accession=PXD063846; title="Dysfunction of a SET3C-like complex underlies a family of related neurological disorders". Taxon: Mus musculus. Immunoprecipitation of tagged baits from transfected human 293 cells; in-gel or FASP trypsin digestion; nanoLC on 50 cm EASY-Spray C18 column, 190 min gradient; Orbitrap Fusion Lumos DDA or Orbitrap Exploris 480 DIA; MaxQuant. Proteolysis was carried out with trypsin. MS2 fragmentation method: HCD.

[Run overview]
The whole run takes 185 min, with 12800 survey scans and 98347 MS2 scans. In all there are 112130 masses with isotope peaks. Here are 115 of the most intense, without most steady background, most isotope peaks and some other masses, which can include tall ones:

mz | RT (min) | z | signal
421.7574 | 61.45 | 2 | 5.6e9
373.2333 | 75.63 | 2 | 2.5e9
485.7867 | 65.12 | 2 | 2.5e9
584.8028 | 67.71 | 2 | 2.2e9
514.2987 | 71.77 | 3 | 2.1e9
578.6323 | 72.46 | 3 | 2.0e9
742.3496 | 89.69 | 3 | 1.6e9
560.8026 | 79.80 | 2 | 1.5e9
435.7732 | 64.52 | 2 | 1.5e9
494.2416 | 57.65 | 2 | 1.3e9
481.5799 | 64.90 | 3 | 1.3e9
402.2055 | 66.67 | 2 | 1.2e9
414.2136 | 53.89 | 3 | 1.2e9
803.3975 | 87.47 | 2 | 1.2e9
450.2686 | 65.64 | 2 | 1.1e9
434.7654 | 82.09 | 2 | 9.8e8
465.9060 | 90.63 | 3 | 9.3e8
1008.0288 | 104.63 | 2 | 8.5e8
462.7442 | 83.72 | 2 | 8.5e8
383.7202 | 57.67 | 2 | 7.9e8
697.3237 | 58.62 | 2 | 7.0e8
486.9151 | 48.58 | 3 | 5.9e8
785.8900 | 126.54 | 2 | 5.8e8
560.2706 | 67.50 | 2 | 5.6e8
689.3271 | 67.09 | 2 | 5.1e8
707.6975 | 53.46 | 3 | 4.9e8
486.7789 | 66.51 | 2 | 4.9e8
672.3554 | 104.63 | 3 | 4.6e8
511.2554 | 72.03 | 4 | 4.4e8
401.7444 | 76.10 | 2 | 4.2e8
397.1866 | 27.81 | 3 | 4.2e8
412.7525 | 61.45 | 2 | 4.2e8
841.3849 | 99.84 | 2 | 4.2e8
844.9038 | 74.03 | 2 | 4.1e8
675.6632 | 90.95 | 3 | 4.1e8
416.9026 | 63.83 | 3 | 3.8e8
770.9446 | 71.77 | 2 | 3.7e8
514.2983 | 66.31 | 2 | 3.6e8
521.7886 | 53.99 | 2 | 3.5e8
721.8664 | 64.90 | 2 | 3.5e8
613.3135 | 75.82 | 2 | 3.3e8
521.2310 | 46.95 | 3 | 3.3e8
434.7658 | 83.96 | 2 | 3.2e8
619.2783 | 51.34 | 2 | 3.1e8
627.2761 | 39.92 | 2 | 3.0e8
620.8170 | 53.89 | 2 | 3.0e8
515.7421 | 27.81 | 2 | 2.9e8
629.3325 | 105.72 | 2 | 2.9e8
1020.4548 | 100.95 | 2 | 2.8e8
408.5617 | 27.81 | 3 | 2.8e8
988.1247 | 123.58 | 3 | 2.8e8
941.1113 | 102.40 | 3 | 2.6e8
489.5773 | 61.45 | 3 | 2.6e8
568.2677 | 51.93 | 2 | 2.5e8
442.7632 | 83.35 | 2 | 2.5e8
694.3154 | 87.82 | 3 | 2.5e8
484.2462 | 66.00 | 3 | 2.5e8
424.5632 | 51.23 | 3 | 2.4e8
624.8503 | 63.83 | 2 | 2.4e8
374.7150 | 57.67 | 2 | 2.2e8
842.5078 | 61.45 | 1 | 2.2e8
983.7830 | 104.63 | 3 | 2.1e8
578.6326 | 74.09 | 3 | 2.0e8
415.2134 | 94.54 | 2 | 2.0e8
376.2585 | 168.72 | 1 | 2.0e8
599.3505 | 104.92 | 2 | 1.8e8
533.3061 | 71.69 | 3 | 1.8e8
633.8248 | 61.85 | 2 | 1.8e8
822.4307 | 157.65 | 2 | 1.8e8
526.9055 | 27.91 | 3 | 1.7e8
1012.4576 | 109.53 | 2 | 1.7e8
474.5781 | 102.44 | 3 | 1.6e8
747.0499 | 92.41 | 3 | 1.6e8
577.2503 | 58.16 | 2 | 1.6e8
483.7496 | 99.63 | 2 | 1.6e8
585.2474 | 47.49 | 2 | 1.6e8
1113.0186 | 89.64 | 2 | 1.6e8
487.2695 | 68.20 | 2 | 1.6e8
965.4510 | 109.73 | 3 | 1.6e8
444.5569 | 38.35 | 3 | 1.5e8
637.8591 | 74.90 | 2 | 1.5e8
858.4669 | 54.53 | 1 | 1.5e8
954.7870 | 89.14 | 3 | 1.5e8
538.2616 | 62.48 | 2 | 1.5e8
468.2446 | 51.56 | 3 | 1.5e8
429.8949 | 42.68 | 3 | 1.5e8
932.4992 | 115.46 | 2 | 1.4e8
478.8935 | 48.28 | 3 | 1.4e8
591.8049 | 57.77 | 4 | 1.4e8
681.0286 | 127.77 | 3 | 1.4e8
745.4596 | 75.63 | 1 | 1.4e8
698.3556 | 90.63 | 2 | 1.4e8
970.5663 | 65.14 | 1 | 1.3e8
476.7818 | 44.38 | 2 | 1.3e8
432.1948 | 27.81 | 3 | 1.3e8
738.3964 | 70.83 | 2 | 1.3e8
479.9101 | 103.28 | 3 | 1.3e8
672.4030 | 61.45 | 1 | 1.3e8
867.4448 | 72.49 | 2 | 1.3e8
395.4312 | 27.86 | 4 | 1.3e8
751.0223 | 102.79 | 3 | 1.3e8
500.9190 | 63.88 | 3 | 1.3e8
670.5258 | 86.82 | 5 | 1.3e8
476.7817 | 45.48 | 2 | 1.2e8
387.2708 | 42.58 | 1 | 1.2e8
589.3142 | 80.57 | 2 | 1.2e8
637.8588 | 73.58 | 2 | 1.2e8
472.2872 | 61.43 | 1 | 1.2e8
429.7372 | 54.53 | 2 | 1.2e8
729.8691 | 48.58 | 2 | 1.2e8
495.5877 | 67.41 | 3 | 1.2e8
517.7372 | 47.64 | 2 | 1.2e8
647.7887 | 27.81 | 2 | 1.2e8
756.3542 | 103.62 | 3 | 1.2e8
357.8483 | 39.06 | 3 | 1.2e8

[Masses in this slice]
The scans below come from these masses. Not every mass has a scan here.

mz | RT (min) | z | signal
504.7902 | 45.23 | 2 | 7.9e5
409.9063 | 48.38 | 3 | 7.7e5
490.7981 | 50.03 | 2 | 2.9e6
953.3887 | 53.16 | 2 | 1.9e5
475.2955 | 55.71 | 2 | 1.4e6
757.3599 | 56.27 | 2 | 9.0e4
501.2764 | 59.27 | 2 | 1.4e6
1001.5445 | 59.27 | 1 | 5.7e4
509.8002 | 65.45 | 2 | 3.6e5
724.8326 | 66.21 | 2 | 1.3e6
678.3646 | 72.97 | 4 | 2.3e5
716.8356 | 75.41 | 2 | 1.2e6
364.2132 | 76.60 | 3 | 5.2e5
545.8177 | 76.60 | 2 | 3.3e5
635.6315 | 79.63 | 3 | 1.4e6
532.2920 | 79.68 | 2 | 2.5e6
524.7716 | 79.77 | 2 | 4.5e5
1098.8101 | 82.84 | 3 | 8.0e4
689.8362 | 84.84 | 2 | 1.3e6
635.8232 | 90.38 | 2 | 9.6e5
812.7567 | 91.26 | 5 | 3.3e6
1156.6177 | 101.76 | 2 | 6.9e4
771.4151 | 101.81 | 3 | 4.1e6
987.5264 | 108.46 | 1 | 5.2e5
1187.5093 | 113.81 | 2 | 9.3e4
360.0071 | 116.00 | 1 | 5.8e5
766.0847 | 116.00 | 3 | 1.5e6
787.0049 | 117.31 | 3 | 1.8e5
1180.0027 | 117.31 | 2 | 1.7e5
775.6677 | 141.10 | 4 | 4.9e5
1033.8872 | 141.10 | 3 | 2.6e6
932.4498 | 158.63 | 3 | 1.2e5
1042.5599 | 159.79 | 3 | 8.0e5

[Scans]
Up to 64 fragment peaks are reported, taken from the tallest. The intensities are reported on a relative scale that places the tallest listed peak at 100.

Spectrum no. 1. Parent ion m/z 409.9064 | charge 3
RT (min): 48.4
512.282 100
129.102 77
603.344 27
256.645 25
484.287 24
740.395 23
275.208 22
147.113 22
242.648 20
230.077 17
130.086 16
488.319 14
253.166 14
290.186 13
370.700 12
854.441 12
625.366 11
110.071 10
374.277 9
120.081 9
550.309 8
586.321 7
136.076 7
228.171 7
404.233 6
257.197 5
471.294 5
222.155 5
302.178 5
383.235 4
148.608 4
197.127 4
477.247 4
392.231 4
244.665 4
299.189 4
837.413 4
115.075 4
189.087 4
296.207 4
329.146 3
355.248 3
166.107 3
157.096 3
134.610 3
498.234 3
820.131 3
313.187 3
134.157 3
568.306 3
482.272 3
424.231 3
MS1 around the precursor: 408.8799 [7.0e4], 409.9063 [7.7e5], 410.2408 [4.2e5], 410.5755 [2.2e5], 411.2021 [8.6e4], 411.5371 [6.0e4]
What each peak is: nothing assigned
Likeliest peptide: not identified

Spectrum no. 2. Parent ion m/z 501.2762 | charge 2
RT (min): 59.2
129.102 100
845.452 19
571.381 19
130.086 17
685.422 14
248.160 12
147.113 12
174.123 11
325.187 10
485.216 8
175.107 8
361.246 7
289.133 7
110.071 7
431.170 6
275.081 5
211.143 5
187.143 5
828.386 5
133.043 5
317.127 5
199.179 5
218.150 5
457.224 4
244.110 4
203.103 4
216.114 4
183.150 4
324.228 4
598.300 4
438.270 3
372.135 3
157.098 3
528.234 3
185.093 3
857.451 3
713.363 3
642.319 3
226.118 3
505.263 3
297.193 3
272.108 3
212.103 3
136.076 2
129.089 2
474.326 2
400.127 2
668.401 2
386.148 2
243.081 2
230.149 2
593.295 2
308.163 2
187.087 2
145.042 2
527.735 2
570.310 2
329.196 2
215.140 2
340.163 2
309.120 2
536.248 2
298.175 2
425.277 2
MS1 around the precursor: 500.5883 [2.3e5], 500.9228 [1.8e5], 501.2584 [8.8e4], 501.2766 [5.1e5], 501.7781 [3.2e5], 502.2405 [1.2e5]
What each peak is:
y1 +K: 147.113
y2 +T: 248.160
y3 +I: 361.246
y4 +I: 474.326
y5 +P: 571.381
y6 +N: 685.422
y7 +C(+57.02): 845.452
b1 +(+57.02)-V: 157.098
b2 +C(+57.02): 317.127
b3 +N: 431.170
y1-17: 130.086
y2-18: 230.149
y6-17: 668.401
a1: 129.102
a2: 289.133
internal PI-28: 183.150
internal IT-28: 187.143
internal PI: 211.143
internal NP: 212.103
internal IT: 215.140
internal C(+57.02)N: 275.081
internal PII: 324.228
internal NPI: 325.187
internal C(+57.02)NP: 372.135
internal PIIT: 425.277
internal NPII: 438.270
internal C(+57.02)NPI: 485.216
imm. C(cam): 133.043
Likeliest peptide: (+57.02)-VC(+57.02)NPIITK
Posterior probability: 90%

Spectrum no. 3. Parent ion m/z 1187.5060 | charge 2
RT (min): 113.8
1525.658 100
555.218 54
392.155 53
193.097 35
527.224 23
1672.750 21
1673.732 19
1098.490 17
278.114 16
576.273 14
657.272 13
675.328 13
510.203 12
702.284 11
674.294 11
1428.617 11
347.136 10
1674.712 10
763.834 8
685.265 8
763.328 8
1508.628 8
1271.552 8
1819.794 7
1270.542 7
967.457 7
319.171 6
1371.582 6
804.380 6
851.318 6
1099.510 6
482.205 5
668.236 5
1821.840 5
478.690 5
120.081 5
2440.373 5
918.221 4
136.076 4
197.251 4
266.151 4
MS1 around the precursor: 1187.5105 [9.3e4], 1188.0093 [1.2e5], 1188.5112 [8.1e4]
What each peak is:
y3 +SGR: 319.171
y6 +GAE: 576.273
y8 +EV: 804.380
y9 +Y: 967.457
y10 +M: 1098.490
y12 +GD: 1270.542
y13 +T: 1371.582
y14 +G: 1428.617
y15 +P: 1525.658
y15^2: 763.328
y16 +F: 1672.750
y17 +F: 1819.794
b2 +(+57.02)-YG: 278.114
b3 +N: 392.155
b4 +Y: 555.218
b5 +F: 702.284
y15-17: 1508.628
b5-17: 685.265
a1: 193.097
a4: 527.224
a5: 674.294
internal GNYF: 482.205
imm. F: 120.081
imm. Y: 136.076
y15^2 iso1: 763.834
y12 iso1: 1271.552
Likeliest peptide: (+57.02)-YGNYFFPGTGDMYEVGAESGR
Posterior probability: 75%
Other possibilities: another sequence or form [25%]

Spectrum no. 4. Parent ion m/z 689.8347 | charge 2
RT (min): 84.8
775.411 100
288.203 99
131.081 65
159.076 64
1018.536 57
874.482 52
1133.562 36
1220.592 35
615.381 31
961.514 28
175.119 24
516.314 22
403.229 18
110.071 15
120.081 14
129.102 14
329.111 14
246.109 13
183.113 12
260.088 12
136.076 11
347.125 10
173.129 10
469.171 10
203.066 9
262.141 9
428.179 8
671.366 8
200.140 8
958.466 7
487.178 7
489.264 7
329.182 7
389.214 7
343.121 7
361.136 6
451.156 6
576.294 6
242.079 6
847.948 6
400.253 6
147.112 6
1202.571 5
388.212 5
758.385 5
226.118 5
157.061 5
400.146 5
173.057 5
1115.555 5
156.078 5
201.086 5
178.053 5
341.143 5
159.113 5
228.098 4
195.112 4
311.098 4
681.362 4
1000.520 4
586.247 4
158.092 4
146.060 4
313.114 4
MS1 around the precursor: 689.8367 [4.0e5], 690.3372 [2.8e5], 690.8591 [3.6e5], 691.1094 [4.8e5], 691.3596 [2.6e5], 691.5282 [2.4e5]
What each peak is:
y1 +R: 175.119
y2 +L: 288.203
y3 +D: 403.229
y4 +L: 516.314
y5 +V: 615.381
y6 +C(+57.02): 775.411
y6^2: 388.212
y7 +V: 874.482
y8 +S: 961.514
y9 +G: 1018.536
y10 +D: 1133.562
y11 +S: 1220.592
b2 +SA: 159.076
b3 +S: 246.109
b4 +D: 361.136
y1-17: 158.092
y6-17: 758.385
y9-18: 1000.520
y10-18: 1115.555
b3-18: 228.098
b4-18: 343.121
b5-18: 400.146
b6-18: 487.178
b7-18: 586.247
a2: 131.081
internal DG: 173.057
internal SD: 203.066
internal SDG-18: 242.079
internal SDG: 260.088
Likeliest peptide: SASDGSVC(+57.02)VLDLR
Posterior probability: 99%

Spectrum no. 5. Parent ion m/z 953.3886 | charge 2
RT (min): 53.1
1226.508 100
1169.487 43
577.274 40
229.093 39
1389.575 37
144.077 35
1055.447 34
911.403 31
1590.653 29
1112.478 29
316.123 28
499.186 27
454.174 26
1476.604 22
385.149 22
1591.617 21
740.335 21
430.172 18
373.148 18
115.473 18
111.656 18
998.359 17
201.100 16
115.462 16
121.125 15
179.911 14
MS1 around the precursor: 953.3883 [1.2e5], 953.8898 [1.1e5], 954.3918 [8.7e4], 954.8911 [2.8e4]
What each peak is:
y13: 1055.447
y14 +G: 1112.478
y15 +G: 1169.487
y16 +G: 1226.508
y20: 1590.653
b5: 316.123
b6 +G: 373.148
Likeliest peptide: GGSGGGYGSGGGSRGGSGGGYGSGG
Posterior probability: 90%

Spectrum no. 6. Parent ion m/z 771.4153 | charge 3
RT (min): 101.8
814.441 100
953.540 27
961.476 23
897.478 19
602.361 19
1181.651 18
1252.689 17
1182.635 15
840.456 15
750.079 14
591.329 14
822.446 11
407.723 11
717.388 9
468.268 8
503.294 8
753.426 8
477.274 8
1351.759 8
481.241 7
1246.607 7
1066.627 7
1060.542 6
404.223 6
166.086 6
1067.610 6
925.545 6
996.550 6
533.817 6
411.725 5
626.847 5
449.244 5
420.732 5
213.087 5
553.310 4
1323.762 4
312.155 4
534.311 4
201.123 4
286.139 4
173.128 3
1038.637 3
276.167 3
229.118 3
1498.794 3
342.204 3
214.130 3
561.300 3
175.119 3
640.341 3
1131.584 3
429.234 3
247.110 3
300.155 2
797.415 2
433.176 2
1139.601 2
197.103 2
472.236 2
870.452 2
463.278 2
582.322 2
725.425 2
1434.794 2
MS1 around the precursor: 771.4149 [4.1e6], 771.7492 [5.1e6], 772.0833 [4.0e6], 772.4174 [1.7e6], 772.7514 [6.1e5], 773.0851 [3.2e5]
What each peak is:
y1 +R: 175.119
y2 +T: 276.167
y3 +Q: 404.223
y4 +V: 503.294
y5 +V: 602.361
y6 +D: 717.388
y7 +P: 814.441
y7^2: 407.723
y8 +M(+15.99): 961.476
y8^2: 481.241
y9 +V: 1060.542
y10 +A: 1131.584
y11 +D: 1246.607
b2 +GR: 214.130
b5 +PIE: 553.310
b6 +S: 640.341
b7 +L: 753.426
b8 +S: 840.456
b8^2: 420.732
b9 +L: 953.540
b9^2: 477.274
b10 +I: 1066.627
b10^2: 533.817
b11 +D: 1181.651
b11^2: 591.329
b12 +A: 1252.689
b12^2: 626.847
b13 +V: 1351.759
b14 +M(+15.99): 1498.794
y7-17: 797.415
y8-64: 897.478
y8-64^2: 449.244
y8-18^2: 472.236
y9-64: 996.550
b2-17: 197.103
b8-18: 822.446
b8-18^2: 411.725
b9-18^2: 468.268
b11-18^2: 582.322
b14-64: 1434.794
a7: 725.425
a9: 925.545
a13: 1323.762
precursor-64^3: 750.079
internal SL-28: 173.128
internal SL: 201.123
internal PD: 213.087
internal ID: 229.118
internal VM(+15.99): 247.110
internal DAV: 286.139
internal IDA: 300.155
internal PDV: 312.155
internal LID: 342.204
internal SLID: 429.234
internal DAVM(+15.99): 433.176
Likeliest peptide: GRPIESLSLIDAVM(+15.99)PDVVQTR
Posterior probability: 99%

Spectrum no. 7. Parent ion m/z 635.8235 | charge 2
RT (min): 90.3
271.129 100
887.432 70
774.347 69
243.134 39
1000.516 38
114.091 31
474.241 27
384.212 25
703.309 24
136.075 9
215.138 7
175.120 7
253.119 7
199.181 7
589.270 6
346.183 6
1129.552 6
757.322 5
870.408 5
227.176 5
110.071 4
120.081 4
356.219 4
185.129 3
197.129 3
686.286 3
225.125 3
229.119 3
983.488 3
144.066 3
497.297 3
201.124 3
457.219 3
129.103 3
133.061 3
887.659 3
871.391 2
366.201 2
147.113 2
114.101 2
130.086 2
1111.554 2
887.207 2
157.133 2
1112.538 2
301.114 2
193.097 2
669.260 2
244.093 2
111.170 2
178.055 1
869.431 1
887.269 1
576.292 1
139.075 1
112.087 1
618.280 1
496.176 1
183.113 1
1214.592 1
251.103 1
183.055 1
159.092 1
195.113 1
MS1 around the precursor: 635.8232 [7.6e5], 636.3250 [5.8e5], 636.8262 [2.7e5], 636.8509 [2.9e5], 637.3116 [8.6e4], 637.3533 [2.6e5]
What each peak is:
y1 +R: 175.120
y3 +GN: 346.183
y4 +Q: 474.241
y5 +D: 589.270
y6 +N: 703.309
y7 +A: 774.347
y8 +I: 887.432
y9 +I: 1000.516
y10 +E: 1129.552
b2 +(+42.01)-VE: 271.129
b3 +I: 384.212
b4 +I: 497.297
y4-17: 457.219
y6-17: 686.286
y7-17: 757.322
y8-17: 870.408
y9-17: 983.488
y10-18: 1111.554
y10-17: 1112.538
b2-18: 253.119
b3-18: 366.201
a1: 114.091
a2: 243.134
a3: 356.219
internal IA-28: 157.133
internal IA: 185.129
internal II-28: 199.181
internal II: 227.176
internal DQ: 244.093
internal AND: 301.114
imm. R-17: 112.087
Likeliest peptide: (+42.01)-VEIIANDQGNR
Posterior probability: 40%
Other possibilities: (+42.01)-VEILANDQGNR [40%]; another sequence or form [20%]

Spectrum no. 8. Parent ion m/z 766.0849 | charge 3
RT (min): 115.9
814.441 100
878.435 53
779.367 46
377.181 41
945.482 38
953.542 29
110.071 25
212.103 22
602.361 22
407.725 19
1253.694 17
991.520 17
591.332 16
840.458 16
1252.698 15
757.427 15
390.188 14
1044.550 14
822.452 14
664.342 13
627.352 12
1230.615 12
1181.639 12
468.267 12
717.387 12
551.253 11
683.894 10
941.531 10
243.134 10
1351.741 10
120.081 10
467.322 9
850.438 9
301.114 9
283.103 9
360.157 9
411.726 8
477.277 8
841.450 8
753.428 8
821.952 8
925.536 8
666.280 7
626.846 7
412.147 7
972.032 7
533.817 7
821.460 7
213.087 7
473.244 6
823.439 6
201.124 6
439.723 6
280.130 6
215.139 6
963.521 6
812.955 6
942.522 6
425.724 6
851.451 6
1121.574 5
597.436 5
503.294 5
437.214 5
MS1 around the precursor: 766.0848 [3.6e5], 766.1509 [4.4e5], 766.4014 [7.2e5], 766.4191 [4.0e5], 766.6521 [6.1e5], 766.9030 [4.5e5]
Compared with scan 6, this peptide measures about 15.99 Da lighter. The peaks in common include scan 6's b11^2, b12, b12^2, y4, y5, y6, y7 and y7^2. Shifted by that mass, divided by the ion's charge: that scan's y8 to 945.482, y8^2 to 473.244, y9 to 1044.550, y11 to 1230.615.
What each peak is:
y4: 503.294
y5 +V: 602.361
y6 +D: 717.387
y7 +P: 814.441
y7^2: 407.725
y8 +M: 945.482
y8^2: 473.244
y9 +V: 1044.550
y11 +DA: 1230.615
b7: 753.428
b8 +S: 840.458
b9 +L: 953.542
b9^2: 477.277
b10^2 +I: 533.817
b11^2 +D: 591.332
b12 +A: 1252.698
b12^2: 626.846
b8-18: 822.452
b8-18^2: 411.726
b9-18^2: 468.267
internal SL: 201.124
internal PD: 213.087
internal IE-28: 215.139
internal IE: 243.134
b12 iso1: 1253.694
Likeliest peptide: GRPIESLSLIDAVMPDVVQTR
Posterior probability: 99%

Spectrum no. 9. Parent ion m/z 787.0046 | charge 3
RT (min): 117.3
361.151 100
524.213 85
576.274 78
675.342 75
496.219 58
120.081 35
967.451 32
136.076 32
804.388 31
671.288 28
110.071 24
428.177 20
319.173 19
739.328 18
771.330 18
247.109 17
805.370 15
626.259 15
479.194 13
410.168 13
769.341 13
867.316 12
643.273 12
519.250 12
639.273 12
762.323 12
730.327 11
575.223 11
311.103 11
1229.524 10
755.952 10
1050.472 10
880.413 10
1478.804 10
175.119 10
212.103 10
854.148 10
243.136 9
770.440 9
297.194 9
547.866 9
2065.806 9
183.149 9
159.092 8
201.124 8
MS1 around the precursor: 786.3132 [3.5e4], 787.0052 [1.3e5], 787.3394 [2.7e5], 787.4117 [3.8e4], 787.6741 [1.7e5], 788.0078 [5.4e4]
What each peak is:
y1 +R: 175.119
y3 +SG: 319.173
y5 +AE: 519.250
y6 +G: 576.274
y7 +V: 675.342
y8 +E: 804.388
y9 +Y: 967.451
y11 +DM(+15.99): 1229.524
y15^2: 771.330
b2 +(+26.02)-YG: 247.109
b3 +N: 361.151
b4 +Y: 524.213
b5 +F: 671.288
y15-64^2: 739.328
y15-18^2: 762.323
a4: 496.219
internal PGTGD: 428.177
imm. F: 120.081
imm. Y: 136.076
Likeliest peptide: (+26.02)-YGNYFFPGTGDM(+15.99)YEVGAESGR
Posterior probability: 85%
Other possibilities: another sequence or form [15%]

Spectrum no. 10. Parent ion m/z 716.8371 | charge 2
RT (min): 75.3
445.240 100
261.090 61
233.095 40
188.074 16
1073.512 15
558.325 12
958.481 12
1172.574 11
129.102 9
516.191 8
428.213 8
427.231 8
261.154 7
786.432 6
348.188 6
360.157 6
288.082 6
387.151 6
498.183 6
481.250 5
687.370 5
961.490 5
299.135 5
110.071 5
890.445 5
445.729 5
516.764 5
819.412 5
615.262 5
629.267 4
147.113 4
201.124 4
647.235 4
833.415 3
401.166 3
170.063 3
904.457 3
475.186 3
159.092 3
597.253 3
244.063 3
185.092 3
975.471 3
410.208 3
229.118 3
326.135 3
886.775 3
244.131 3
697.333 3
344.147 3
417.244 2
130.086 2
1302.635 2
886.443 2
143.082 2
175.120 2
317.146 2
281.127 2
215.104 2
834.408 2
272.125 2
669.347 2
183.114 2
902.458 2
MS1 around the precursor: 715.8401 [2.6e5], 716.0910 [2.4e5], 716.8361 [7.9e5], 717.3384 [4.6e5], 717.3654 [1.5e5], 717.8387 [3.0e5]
What each peak is:
y1 +K: 147.113
y2 +N: 261.154
y3 +S: 348.188
y4 +P: 445.240
y5 +I: 558.325
y6 +E: 687.370
y7 +V: 786.432
y9 +GD: 958.481
y10 +D: 1073.512
y11 +V: 1172.574
b2 +ME: 261.090
b3 +V: 360.157
b4 +D: 475.186
b6 +GD: 647.235
y1-18: 129.102
y1-17: 130.086
y2-17: 244.131
y4-18: 427.231
y4-17: 428.213
y6-18: 669.347
a2: 233.095
internal PS: 185.092
internal EV-28: 201.124
internal VD: 215.104
internal EV: 229.118
internal VDG: 272.125
internal DGD: 288.082
internal PSN: 299.135
internal EVD-18: 326.135
internal EVD: 344.147
internal VDGD: 387.151
internal EVDG: 401.166
Likeliest peptide: MEVDGDVEIPSNK
Posterior probability: 99%

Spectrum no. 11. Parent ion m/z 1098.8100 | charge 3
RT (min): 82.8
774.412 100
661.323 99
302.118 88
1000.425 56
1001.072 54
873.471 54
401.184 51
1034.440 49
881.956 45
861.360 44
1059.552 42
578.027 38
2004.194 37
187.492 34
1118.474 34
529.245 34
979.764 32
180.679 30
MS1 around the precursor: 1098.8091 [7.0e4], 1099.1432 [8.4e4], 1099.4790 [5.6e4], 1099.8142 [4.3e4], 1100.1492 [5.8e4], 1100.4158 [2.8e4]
What each peak is:
y5: 661.323
y6 +I: 774.412
y7 +V: 873.471
y9 +GE: 1059.552
y15^2: 861.360
y18^2 +SVC(+57.02): 1034.440
y26^3: 1000.425
internal PGM(+15.99): 302.118
internal PGM(+15.99)V: 401.184
internal PGM(+15.99)VQ: 529.245
Likeliest peptide: (-17.03)-QLAPGM(+15.99)VQQM(+15.99)QSVC(+57.02)SDC(+57.02)NGEGEVINEKDR
Posterior probability: 60%
Other possibilities: another sequence or form [40%]

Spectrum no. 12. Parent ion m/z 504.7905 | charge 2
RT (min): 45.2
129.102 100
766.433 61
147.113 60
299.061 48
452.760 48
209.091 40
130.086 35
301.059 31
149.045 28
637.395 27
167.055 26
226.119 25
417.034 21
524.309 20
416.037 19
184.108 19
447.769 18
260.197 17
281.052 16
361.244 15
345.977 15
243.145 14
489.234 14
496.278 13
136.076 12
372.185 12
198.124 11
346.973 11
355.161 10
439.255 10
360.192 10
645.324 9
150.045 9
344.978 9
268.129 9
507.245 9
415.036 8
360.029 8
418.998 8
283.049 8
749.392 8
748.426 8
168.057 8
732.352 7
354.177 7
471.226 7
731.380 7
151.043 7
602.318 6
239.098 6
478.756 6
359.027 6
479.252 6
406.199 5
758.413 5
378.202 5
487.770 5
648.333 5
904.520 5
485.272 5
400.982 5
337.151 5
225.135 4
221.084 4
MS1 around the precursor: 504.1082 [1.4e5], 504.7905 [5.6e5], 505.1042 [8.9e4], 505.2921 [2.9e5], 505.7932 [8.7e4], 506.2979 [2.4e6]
What each peak is:
y1 +K: 147.113
y2 +I: 260.197
y3 +T: 361.244
y4 +Y: 524.309
y5 +I: 637.395
y6 +E: 766.433
y7^2 +K: 447.769
b2 +NK: 243.145
b3 +E: 372.185
b4 +I: 485.272
b5 +Y: 648.333
y1-18: 129.102
y1-17: 130.086
y6-18: 748.426
y7-17^2: 439.255
b2-18: 225.135
b2-17: 226.119
b3-18: 354.177
b3-17: 355.161
b6-17: 732.352
precursor-17^2: 496.278
internal IYT-18: 360.192
internal IYT: 378.202
internal EIY: 406.199
internal EIYT: 507.245
imm. Y: 136.076
Likeliest peptide: NKEIYTIK
Posterior probability: 99%

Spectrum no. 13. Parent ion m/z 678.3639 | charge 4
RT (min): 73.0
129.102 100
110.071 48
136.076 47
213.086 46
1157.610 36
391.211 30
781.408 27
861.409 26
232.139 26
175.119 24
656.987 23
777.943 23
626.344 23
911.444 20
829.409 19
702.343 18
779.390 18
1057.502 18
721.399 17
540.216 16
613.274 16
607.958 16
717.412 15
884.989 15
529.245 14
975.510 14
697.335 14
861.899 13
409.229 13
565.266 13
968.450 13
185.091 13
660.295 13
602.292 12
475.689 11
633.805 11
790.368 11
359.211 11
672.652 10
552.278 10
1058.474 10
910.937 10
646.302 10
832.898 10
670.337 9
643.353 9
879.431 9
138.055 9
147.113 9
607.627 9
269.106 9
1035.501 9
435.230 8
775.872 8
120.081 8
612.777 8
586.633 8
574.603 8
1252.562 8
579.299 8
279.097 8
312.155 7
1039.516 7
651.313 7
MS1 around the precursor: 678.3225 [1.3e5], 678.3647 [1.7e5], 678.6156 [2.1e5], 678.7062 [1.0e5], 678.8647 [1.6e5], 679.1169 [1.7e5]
What each peak is:
y1 +K: 147.113
y10: 1157.610
y11^2 +K: 643.353
y13^2 +GV: 721.399
y14^2 +L: 777.943
y16^2 +DV: 884.989
b6: 779.390
b8^2 +YD: 529.245
a1: 129.102
imm. Y: 136.076
Likeliest peptide: (+57.02)-VKETTYYDVLGVKPNATQEELKK
Posterior probability: 20%
Other possibilities: VK(+57.02)ETTYYDVLGVKPNATQEELKK [10%]; another sequence or form [70%]

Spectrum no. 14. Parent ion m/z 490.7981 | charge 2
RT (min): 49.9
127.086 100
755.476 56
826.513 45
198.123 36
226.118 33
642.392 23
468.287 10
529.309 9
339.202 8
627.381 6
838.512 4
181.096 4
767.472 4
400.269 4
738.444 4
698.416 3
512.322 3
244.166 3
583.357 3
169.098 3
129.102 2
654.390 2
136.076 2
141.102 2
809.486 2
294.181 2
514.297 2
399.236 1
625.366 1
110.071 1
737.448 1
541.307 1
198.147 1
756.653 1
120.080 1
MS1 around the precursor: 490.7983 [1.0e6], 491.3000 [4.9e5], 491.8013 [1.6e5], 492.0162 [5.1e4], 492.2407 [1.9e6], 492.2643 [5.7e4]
What each peak is:
y2 +PK: 244.166
y3 +R: 400.269
y4 +E: 529.309
y5 +L: 642.392
y6 +L: 755.476
y7 +A: 826.513
b2 +(+57.02)-PA: 226.118
b3 +L: 339.202
y1-18: 129.102
y5-17: 625.366
y6-17: 738.444
y7-17: 809.486
a1: 127.086
a2: 198.123
internal LER: 399.236
internal LLER: 512.322
Likeliest peptide: (+57.02)-PALLERPK
Posterior probability: 60%
Other possibilities: another sequence or form [40%]

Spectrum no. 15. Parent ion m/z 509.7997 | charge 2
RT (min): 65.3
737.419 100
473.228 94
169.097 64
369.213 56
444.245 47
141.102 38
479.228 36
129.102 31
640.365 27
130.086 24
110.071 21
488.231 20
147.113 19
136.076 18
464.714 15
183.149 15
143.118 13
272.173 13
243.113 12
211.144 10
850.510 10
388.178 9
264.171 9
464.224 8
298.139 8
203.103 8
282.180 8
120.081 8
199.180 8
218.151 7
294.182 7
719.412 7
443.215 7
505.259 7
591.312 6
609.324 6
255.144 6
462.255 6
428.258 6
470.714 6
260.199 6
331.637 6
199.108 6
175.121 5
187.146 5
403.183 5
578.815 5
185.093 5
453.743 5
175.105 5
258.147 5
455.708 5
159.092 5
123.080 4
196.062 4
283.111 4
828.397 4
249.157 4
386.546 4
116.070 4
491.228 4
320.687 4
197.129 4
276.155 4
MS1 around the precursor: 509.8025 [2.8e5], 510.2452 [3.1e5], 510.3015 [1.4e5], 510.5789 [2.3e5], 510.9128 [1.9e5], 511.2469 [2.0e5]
What each peak is:
y1 +K: 147.113
y2 +E: 276.155
y4 +PA: 444.245
y6 +PV: 640.365
y6^2: 320.687
y7 +P: 737.419
y7^2: 369.213
y8 +L: 850.510
b2 +AP: 169.097
b3 +L: 282.180
y1-18: 129.102
y1-17: 130.086
y2-18: 258.147
y7-18: 719.412
b3-18: 264.171
a2: 141.102
internal PL-28: 183.149
internal PV: 197.129
internal PL: 211.144
internal PPV: 294.182
internal PAE: 298.139
internal PPVPAE: 591.312
Likeliest peptide: APLPPVPAEK
Posterior probability: 99%

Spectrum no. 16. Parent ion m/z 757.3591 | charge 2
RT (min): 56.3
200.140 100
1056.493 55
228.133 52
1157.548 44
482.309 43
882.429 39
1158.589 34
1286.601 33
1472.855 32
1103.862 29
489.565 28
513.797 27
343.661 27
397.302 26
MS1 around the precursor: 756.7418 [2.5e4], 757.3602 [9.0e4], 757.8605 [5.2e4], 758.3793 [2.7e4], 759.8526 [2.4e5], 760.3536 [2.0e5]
What each peak is:
y8: 882.429
y10 +SS: 1056.493
y11 +T: 1157.548
y12 +E: 1286.601
b2 +NL: 228.133
a2: 200.140
Likeliest peptide: NLETSSAFQSSSQK
Posterior probability: 90%

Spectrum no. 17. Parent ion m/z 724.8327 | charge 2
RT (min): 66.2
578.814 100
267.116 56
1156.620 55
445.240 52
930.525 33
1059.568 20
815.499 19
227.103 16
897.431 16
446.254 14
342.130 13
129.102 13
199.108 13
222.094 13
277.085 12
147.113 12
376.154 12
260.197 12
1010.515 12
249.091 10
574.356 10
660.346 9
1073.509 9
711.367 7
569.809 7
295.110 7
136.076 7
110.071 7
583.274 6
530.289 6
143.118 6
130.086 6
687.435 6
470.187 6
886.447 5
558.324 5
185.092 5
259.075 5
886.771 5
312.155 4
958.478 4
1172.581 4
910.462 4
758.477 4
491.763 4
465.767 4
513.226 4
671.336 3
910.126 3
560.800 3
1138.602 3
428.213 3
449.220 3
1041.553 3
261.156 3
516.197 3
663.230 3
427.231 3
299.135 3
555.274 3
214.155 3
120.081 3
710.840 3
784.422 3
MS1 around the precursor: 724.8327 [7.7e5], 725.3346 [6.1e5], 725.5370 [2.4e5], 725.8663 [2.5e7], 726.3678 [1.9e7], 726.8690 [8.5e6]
Against scan 10, the neutral mass is about 15.99 Da heavier. The peaks in common include that scan's y1, y2, y4, y5, y9, y10 and y11. Shifted by that mass: that scan's b2 to 277.085, b3 to 376.154, b6 to 663.230.
What each peak is:
y1 +K: 147.113
y2 +N: 261.156
y4 +PS: 445.240
y5 +I: 558.324
y9: 958.478
y10 +D: 1073.509
y11 +V: 1172.581
b2 +M(+15.99)E: 277.085
b3 +V: 376.154
b6 +DGD: 663.230
y1-18: 129.102
y1-17: 130.086
y4-18: 427.231
y4-17: 428.213
b2-18: 259.075
b3-64: 312.155
a2: 249.091
internal PSN: 299.135
Likeliest peptide: M(+15.99)EVDGDVEIPSNK
Posterior probability: 99%

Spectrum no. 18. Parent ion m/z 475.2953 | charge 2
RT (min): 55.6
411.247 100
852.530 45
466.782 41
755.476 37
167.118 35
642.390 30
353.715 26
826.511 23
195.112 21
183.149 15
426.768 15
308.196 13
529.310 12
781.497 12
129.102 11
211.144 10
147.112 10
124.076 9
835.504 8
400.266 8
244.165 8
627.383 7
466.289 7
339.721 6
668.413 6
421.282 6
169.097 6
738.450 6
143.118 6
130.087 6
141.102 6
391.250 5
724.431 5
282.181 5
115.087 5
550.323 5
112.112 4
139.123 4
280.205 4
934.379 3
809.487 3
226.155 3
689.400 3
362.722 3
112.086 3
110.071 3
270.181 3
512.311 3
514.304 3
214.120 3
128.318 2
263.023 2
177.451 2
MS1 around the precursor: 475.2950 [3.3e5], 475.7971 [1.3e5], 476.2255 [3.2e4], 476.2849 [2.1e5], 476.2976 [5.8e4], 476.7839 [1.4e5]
What each peak is:
y1 +K: 147.112
y2 +P: 244.165
y3 +R: 400.266
y4 +E: 529.310
y5 +L: 642.390
y6 +L: 755.476
y7 +A: 826.511
b1 +(+26.02)-P: 124.076
b2 +A: 195.112
b3 +L: 308.196
b4 +L: 421.282
b5 +E: 550.323
b6^2 +R: 353.715
y1-18: 129.102
y1-17: 130.087
y2-18: 226.155
y6-17: 738.450
y7-17: 809.487
b6-17: 689.400
a2: 167.118
a3: 280.205
precursor-18^2: 466.289
precursor-17^2: 466.782
imm. R-17: 112.086
Likeliest peptide: (+26.02)-PALLERPK
Posterior probability: 55%
Other possibilities: another sequence or form [45%]

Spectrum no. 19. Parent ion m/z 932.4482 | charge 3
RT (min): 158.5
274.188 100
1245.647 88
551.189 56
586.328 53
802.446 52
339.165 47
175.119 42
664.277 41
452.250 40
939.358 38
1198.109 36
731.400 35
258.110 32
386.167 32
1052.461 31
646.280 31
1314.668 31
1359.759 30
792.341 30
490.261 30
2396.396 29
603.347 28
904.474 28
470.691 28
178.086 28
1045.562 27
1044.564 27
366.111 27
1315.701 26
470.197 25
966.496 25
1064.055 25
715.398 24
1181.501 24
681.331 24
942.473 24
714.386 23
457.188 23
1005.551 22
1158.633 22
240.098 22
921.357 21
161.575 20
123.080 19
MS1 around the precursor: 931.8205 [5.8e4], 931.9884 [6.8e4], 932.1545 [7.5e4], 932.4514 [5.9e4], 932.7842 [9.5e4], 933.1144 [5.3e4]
What each peak is:
y1 +R: 175.119
y2 +V: 274.188
y4 +TD: 490.261
y5 +I: 603.347
y6 +Q: 731.400
y7 +A: 802.446
y9 +LE: 1044.564
y10 +N: 1158.633
y11 +S: 1245.647
b2 +(+42.01)-YC(+57.02): 366.111
b4 +GQ: 551.189
b5 +L: 664.277
b6 +Q: 792.341
b7 +M(+15.99): 939.358
b8 +I: 1052.461
y5-17: 586.328
y6-17: 714.386
b7-18: 921.357
a1: 178.086
internal QE-18: 240.098
internal QE: 258.110
internal QEQ: 386.167
y9 iso1: 1045.562
Likeliest peptide: (+42.01)-YC(+57.02)GQLQM(+15.99)IQEQISNLEAQITDVR
Posterior probability: 90%

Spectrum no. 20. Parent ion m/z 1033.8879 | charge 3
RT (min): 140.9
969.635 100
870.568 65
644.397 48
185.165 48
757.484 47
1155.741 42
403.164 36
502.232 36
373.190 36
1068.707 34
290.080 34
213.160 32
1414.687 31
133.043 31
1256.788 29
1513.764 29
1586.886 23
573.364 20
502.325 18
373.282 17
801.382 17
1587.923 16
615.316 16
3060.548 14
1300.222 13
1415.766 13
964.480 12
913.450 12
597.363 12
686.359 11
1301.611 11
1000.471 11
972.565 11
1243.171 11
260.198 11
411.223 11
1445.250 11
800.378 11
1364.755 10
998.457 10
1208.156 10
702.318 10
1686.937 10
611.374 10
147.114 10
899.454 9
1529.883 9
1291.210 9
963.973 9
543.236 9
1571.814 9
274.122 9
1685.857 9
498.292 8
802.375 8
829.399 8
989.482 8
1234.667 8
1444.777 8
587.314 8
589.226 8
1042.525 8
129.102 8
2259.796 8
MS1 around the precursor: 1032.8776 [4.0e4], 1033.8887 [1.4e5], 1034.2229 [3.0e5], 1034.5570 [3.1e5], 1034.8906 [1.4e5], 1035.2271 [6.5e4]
What each peak is:
y1 +K: 147.114
y2 +L: 260.198
y3 +L: 373.282
y4 +E: 502.325
y5 +A: 573.364
y6 +A: 644.397
y7 +I: 757.484
y8 +I: 870.568
y9 +V: 969.635
y10 +V: 1068.707
y11 +S: 1155.741
y12 +T: 1256.788
y15 +DGT: 1529.883
y16 +G: 1586.886
y24^2: 1243.171
b2 +VL: 213.160
b3 +C(+57.02): 373.190
b4 +E: 502.232
b5 +L: 615.316
b6 +A: 686.359
b7 +D: 801.382
b9 +LQ: 1042.525
b12 +DKE: 1414.687
b13 +V: 1513.764
y1-18: 129.102
y24-17^2: 1234.667
y25-17^2: 1291.210
b17-18^2: 913.450
b18-18^2: 963.973
a2: 185.165
internal LC(+57.02): 274.122
internal C(+57.02)E: 290.080
internal LC(+57.02)E: 403.164
imm. C(cam): 133.043
b18-18^2 iso1: 964.480
Likeliest peptide: VLC(+57.02)ELADLQDKEVGDGTTSVVIIAAELLK
Posterior probability: 99%

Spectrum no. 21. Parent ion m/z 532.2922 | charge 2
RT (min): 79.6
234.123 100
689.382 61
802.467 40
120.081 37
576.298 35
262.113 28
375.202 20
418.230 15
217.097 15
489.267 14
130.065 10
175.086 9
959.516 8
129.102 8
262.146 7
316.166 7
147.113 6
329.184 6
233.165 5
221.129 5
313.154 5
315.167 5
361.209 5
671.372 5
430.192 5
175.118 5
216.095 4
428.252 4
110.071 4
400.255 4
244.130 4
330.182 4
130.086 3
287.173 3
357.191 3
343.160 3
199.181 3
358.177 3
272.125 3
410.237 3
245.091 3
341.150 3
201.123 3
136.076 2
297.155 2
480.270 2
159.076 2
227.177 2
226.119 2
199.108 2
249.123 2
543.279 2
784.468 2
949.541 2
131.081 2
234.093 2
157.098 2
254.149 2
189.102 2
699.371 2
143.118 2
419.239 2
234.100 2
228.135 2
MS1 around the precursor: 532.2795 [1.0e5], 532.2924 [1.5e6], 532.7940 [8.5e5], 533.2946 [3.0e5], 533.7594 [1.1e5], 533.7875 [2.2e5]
What each peak is:
y1 +K: 147.113
y3 +VD: 361.209
y4 +G: 418.230
y5 +A: 489.267
y6 +S: 576.298
y7 +L: 689.382
y8 +I: 802.467
y9 +F: 949.541
b3 +NFI: 375.202
y1-18: 129.102
y1-17: 130.086
y2-18: 244.130
y7-18: 671.372
b2-17: 245.091
b3-18: 357.191
b3-17: 358.177
a2: 234.123
internal SA-28: 131.081
internal GV: 157.098
internal SA: 159.076
internal IL-28: 199.181
internal LS: 201.123
internal IL: 227.177
internal AGV: 228.135
internal GVD: 272.125
internal SAGV: 315.167
internal LSAG: 329.184
internal AGVD: 343.160
imm. F: 120.081
Likeliest peptide: NFILSAGVDK
Posterior probability: 99%

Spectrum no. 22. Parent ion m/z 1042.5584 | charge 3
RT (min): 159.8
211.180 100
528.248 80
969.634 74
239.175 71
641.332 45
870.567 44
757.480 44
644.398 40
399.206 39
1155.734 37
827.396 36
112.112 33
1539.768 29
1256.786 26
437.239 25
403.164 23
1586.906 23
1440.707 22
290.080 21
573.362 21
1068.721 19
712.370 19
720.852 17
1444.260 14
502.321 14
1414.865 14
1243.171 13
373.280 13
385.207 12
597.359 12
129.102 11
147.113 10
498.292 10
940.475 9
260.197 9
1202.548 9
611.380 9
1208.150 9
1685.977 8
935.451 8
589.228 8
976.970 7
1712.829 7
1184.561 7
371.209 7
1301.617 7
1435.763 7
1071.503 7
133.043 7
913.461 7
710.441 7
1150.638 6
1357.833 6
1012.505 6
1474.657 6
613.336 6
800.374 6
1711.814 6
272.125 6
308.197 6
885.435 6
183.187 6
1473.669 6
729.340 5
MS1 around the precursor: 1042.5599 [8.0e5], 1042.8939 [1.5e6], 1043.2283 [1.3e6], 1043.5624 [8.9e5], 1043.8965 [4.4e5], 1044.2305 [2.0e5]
Relative to scan 20, the neutral mass is about 26.01 Da heavier. The peaks in common include that scan's y6, y7, y8, y9, y11, y12, y16 and y24^2. Shifted by that mass: scan 20's b2 to 239.175, b3 to 399.206, b4 to 528.248, b5 to 641.332, b6 to 712.370.
What each peak is:
y1 +K: 147.113
y2 +L: 260.197
y3 +L: 373.280
y4 +E: 502.321
y5 +A: 573.362
y6 +A: 644.398
y7 +I: 757.480
y8 +I: 870.567
y9 +V: 969.634
y11 +SV: 1155.734
y12 +T: 1256.786
y13 +T: 1357.833
y14 +G: 1414.865
y16 +GD: 1586.906
y17 +V: 1685.977
y24^2: 1243.171
y27^2 +C(+57.02)EL: 1444.260
b2 +(+26.02)-VL: 239.175
b3 +C(+57.02): 399.206
b4 +E: 528.248
b5 +L: 641.332
b6 +A: 712.370
b7 +D: 827.396
b8 +L: 940.475
b12: 1440.707
b12^2: 720.852
b13 +V: 1539.768
b15 +GD: 1711.814
b17^2 +GT: 935.451
y1-18: 129.102
b18-18^2: 976.970
a2: 211.180
a3: 371.209
a5: 613.336
internal VGD: 272.125
internal C(+57.02)E: 290.080
internal IAAE: 385.207
internal LC(+57.02)E: 403.164
imm. C(cam): 133.043
b15 iso1: 1712.829
Likeliest peptide: (+26.02)-VLC(+57.02)ELADLQDKEVGDGTTSVVIIAAELLK
Posterior probability: 90%

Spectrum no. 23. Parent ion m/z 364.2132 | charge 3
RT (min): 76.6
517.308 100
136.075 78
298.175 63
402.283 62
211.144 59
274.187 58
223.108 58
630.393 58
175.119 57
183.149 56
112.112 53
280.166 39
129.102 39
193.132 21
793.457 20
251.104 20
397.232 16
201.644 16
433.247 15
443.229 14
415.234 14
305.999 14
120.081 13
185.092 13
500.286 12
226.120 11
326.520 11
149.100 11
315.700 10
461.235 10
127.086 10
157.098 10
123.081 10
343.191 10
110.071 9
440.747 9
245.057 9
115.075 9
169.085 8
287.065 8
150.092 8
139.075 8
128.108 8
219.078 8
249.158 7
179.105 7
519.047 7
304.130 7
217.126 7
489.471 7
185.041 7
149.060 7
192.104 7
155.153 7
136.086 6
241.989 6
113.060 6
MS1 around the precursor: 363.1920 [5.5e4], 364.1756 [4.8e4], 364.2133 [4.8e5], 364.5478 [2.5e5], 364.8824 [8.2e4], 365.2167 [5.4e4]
What each peak is:
y1 +R: 175.119
y2 +V: 274.187
y3 +K: 402.283
y3^2: 201.644
y4 +D: 517.308
y5 +L: 630.393
y5^2: 315.700
y6 +Y: 793.457
y6^2: 397.232
y7^2 +S: 440.747
b2 +(+26.02)-LA: 211.144
b3 +S: 298.175
b4 +Y: 461.235
y4-17: 500.286
b2-18: 193.132
b3-18: 280.166
b4-18: 443.229
a1: 112.112
a2: 183.149
a4: 433.247
internal SY-28: 223.108
internal SY: 251.104
imm. Y: 136.075
Likeliest peptide: (+26.02)-LASYLDKVR
Posterior probability: 90%

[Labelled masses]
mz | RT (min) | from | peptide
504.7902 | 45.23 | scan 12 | NKEIYTIK
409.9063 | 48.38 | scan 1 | unknown
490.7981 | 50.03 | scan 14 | (+57.02)-PALLERPK (uncertain)
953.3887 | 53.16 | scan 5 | GGSGGGYGSGGGSRGGSGGGYGSGG
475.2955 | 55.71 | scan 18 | (+26.02)-PALLERPK (uncertain)
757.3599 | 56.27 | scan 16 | NLETSSAFQSSSQK
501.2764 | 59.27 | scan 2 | (+57.02)-VC(+57.02)NPIITK
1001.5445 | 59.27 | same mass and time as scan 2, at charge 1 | (+57.02)-VC(+57.02)NPIITK
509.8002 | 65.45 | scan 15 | APLPPVPAEK
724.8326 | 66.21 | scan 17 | M(+15.99)EVDGDVEIPSNK
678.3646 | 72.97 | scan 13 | (+57.02)-VKETTYYDVLGVKPNATQEELKK (only a guess)
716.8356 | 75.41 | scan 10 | MEVDGDVEIPSNK
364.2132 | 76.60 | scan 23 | (+26.02)-LASYLDKVR
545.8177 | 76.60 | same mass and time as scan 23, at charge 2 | (+26.02)-LASYLDKVR
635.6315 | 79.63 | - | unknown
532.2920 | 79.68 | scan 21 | NFILSAGVDK
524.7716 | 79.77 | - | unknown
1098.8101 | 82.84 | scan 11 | (-17.03)-QLAPGM(+15.99)VQQM(+15.99)QSVC(+57.02)SDC(+57.02)NGEGEVINEKDR (uncertain)
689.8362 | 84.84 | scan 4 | SASDGSVC(+57.02)VLDLR
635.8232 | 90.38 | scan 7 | (+42.01)-VEIIANDQGNR (only a guess)
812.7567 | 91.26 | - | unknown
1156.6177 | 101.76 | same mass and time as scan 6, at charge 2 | GRPIESLSLIDAVM(+15.99)PDVVQTR
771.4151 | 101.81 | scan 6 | GRPIESLSLIDAVM(+15.99)PDVVQTR
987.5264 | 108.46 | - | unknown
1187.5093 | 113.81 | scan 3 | (+57.02)-YGNYFFPGTGDMYEVGAESGR (uncertain)
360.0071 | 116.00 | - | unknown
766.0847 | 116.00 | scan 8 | GRPIESLSLIDAVMPDVVQTR
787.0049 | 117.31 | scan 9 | (+26.02)-YGNYFFPGTGDM(+15.99)YEVGAESGR
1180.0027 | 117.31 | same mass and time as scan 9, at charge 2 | (+26.02)-YGNYFFPGTGDM(+15.99)YEVGAESGR
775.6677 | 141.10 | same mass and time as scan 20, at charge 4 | VLC(+57.02)ELADLQDKEVGDGTTSVVIIAAELLK
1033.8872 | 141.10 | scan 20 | VLC(+57.02)ELADLQDKEVGDGTTSVVIIAAELLK
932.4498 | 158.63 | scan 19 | (+42.01)-YC(+57.02)GQLQM(+15.99)IQEQISNLEAQITDVR
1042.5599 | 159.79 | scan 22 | (+26.02)-VLC(+57.02)ELADLQDKEVGDGTTSVVIIAAELLK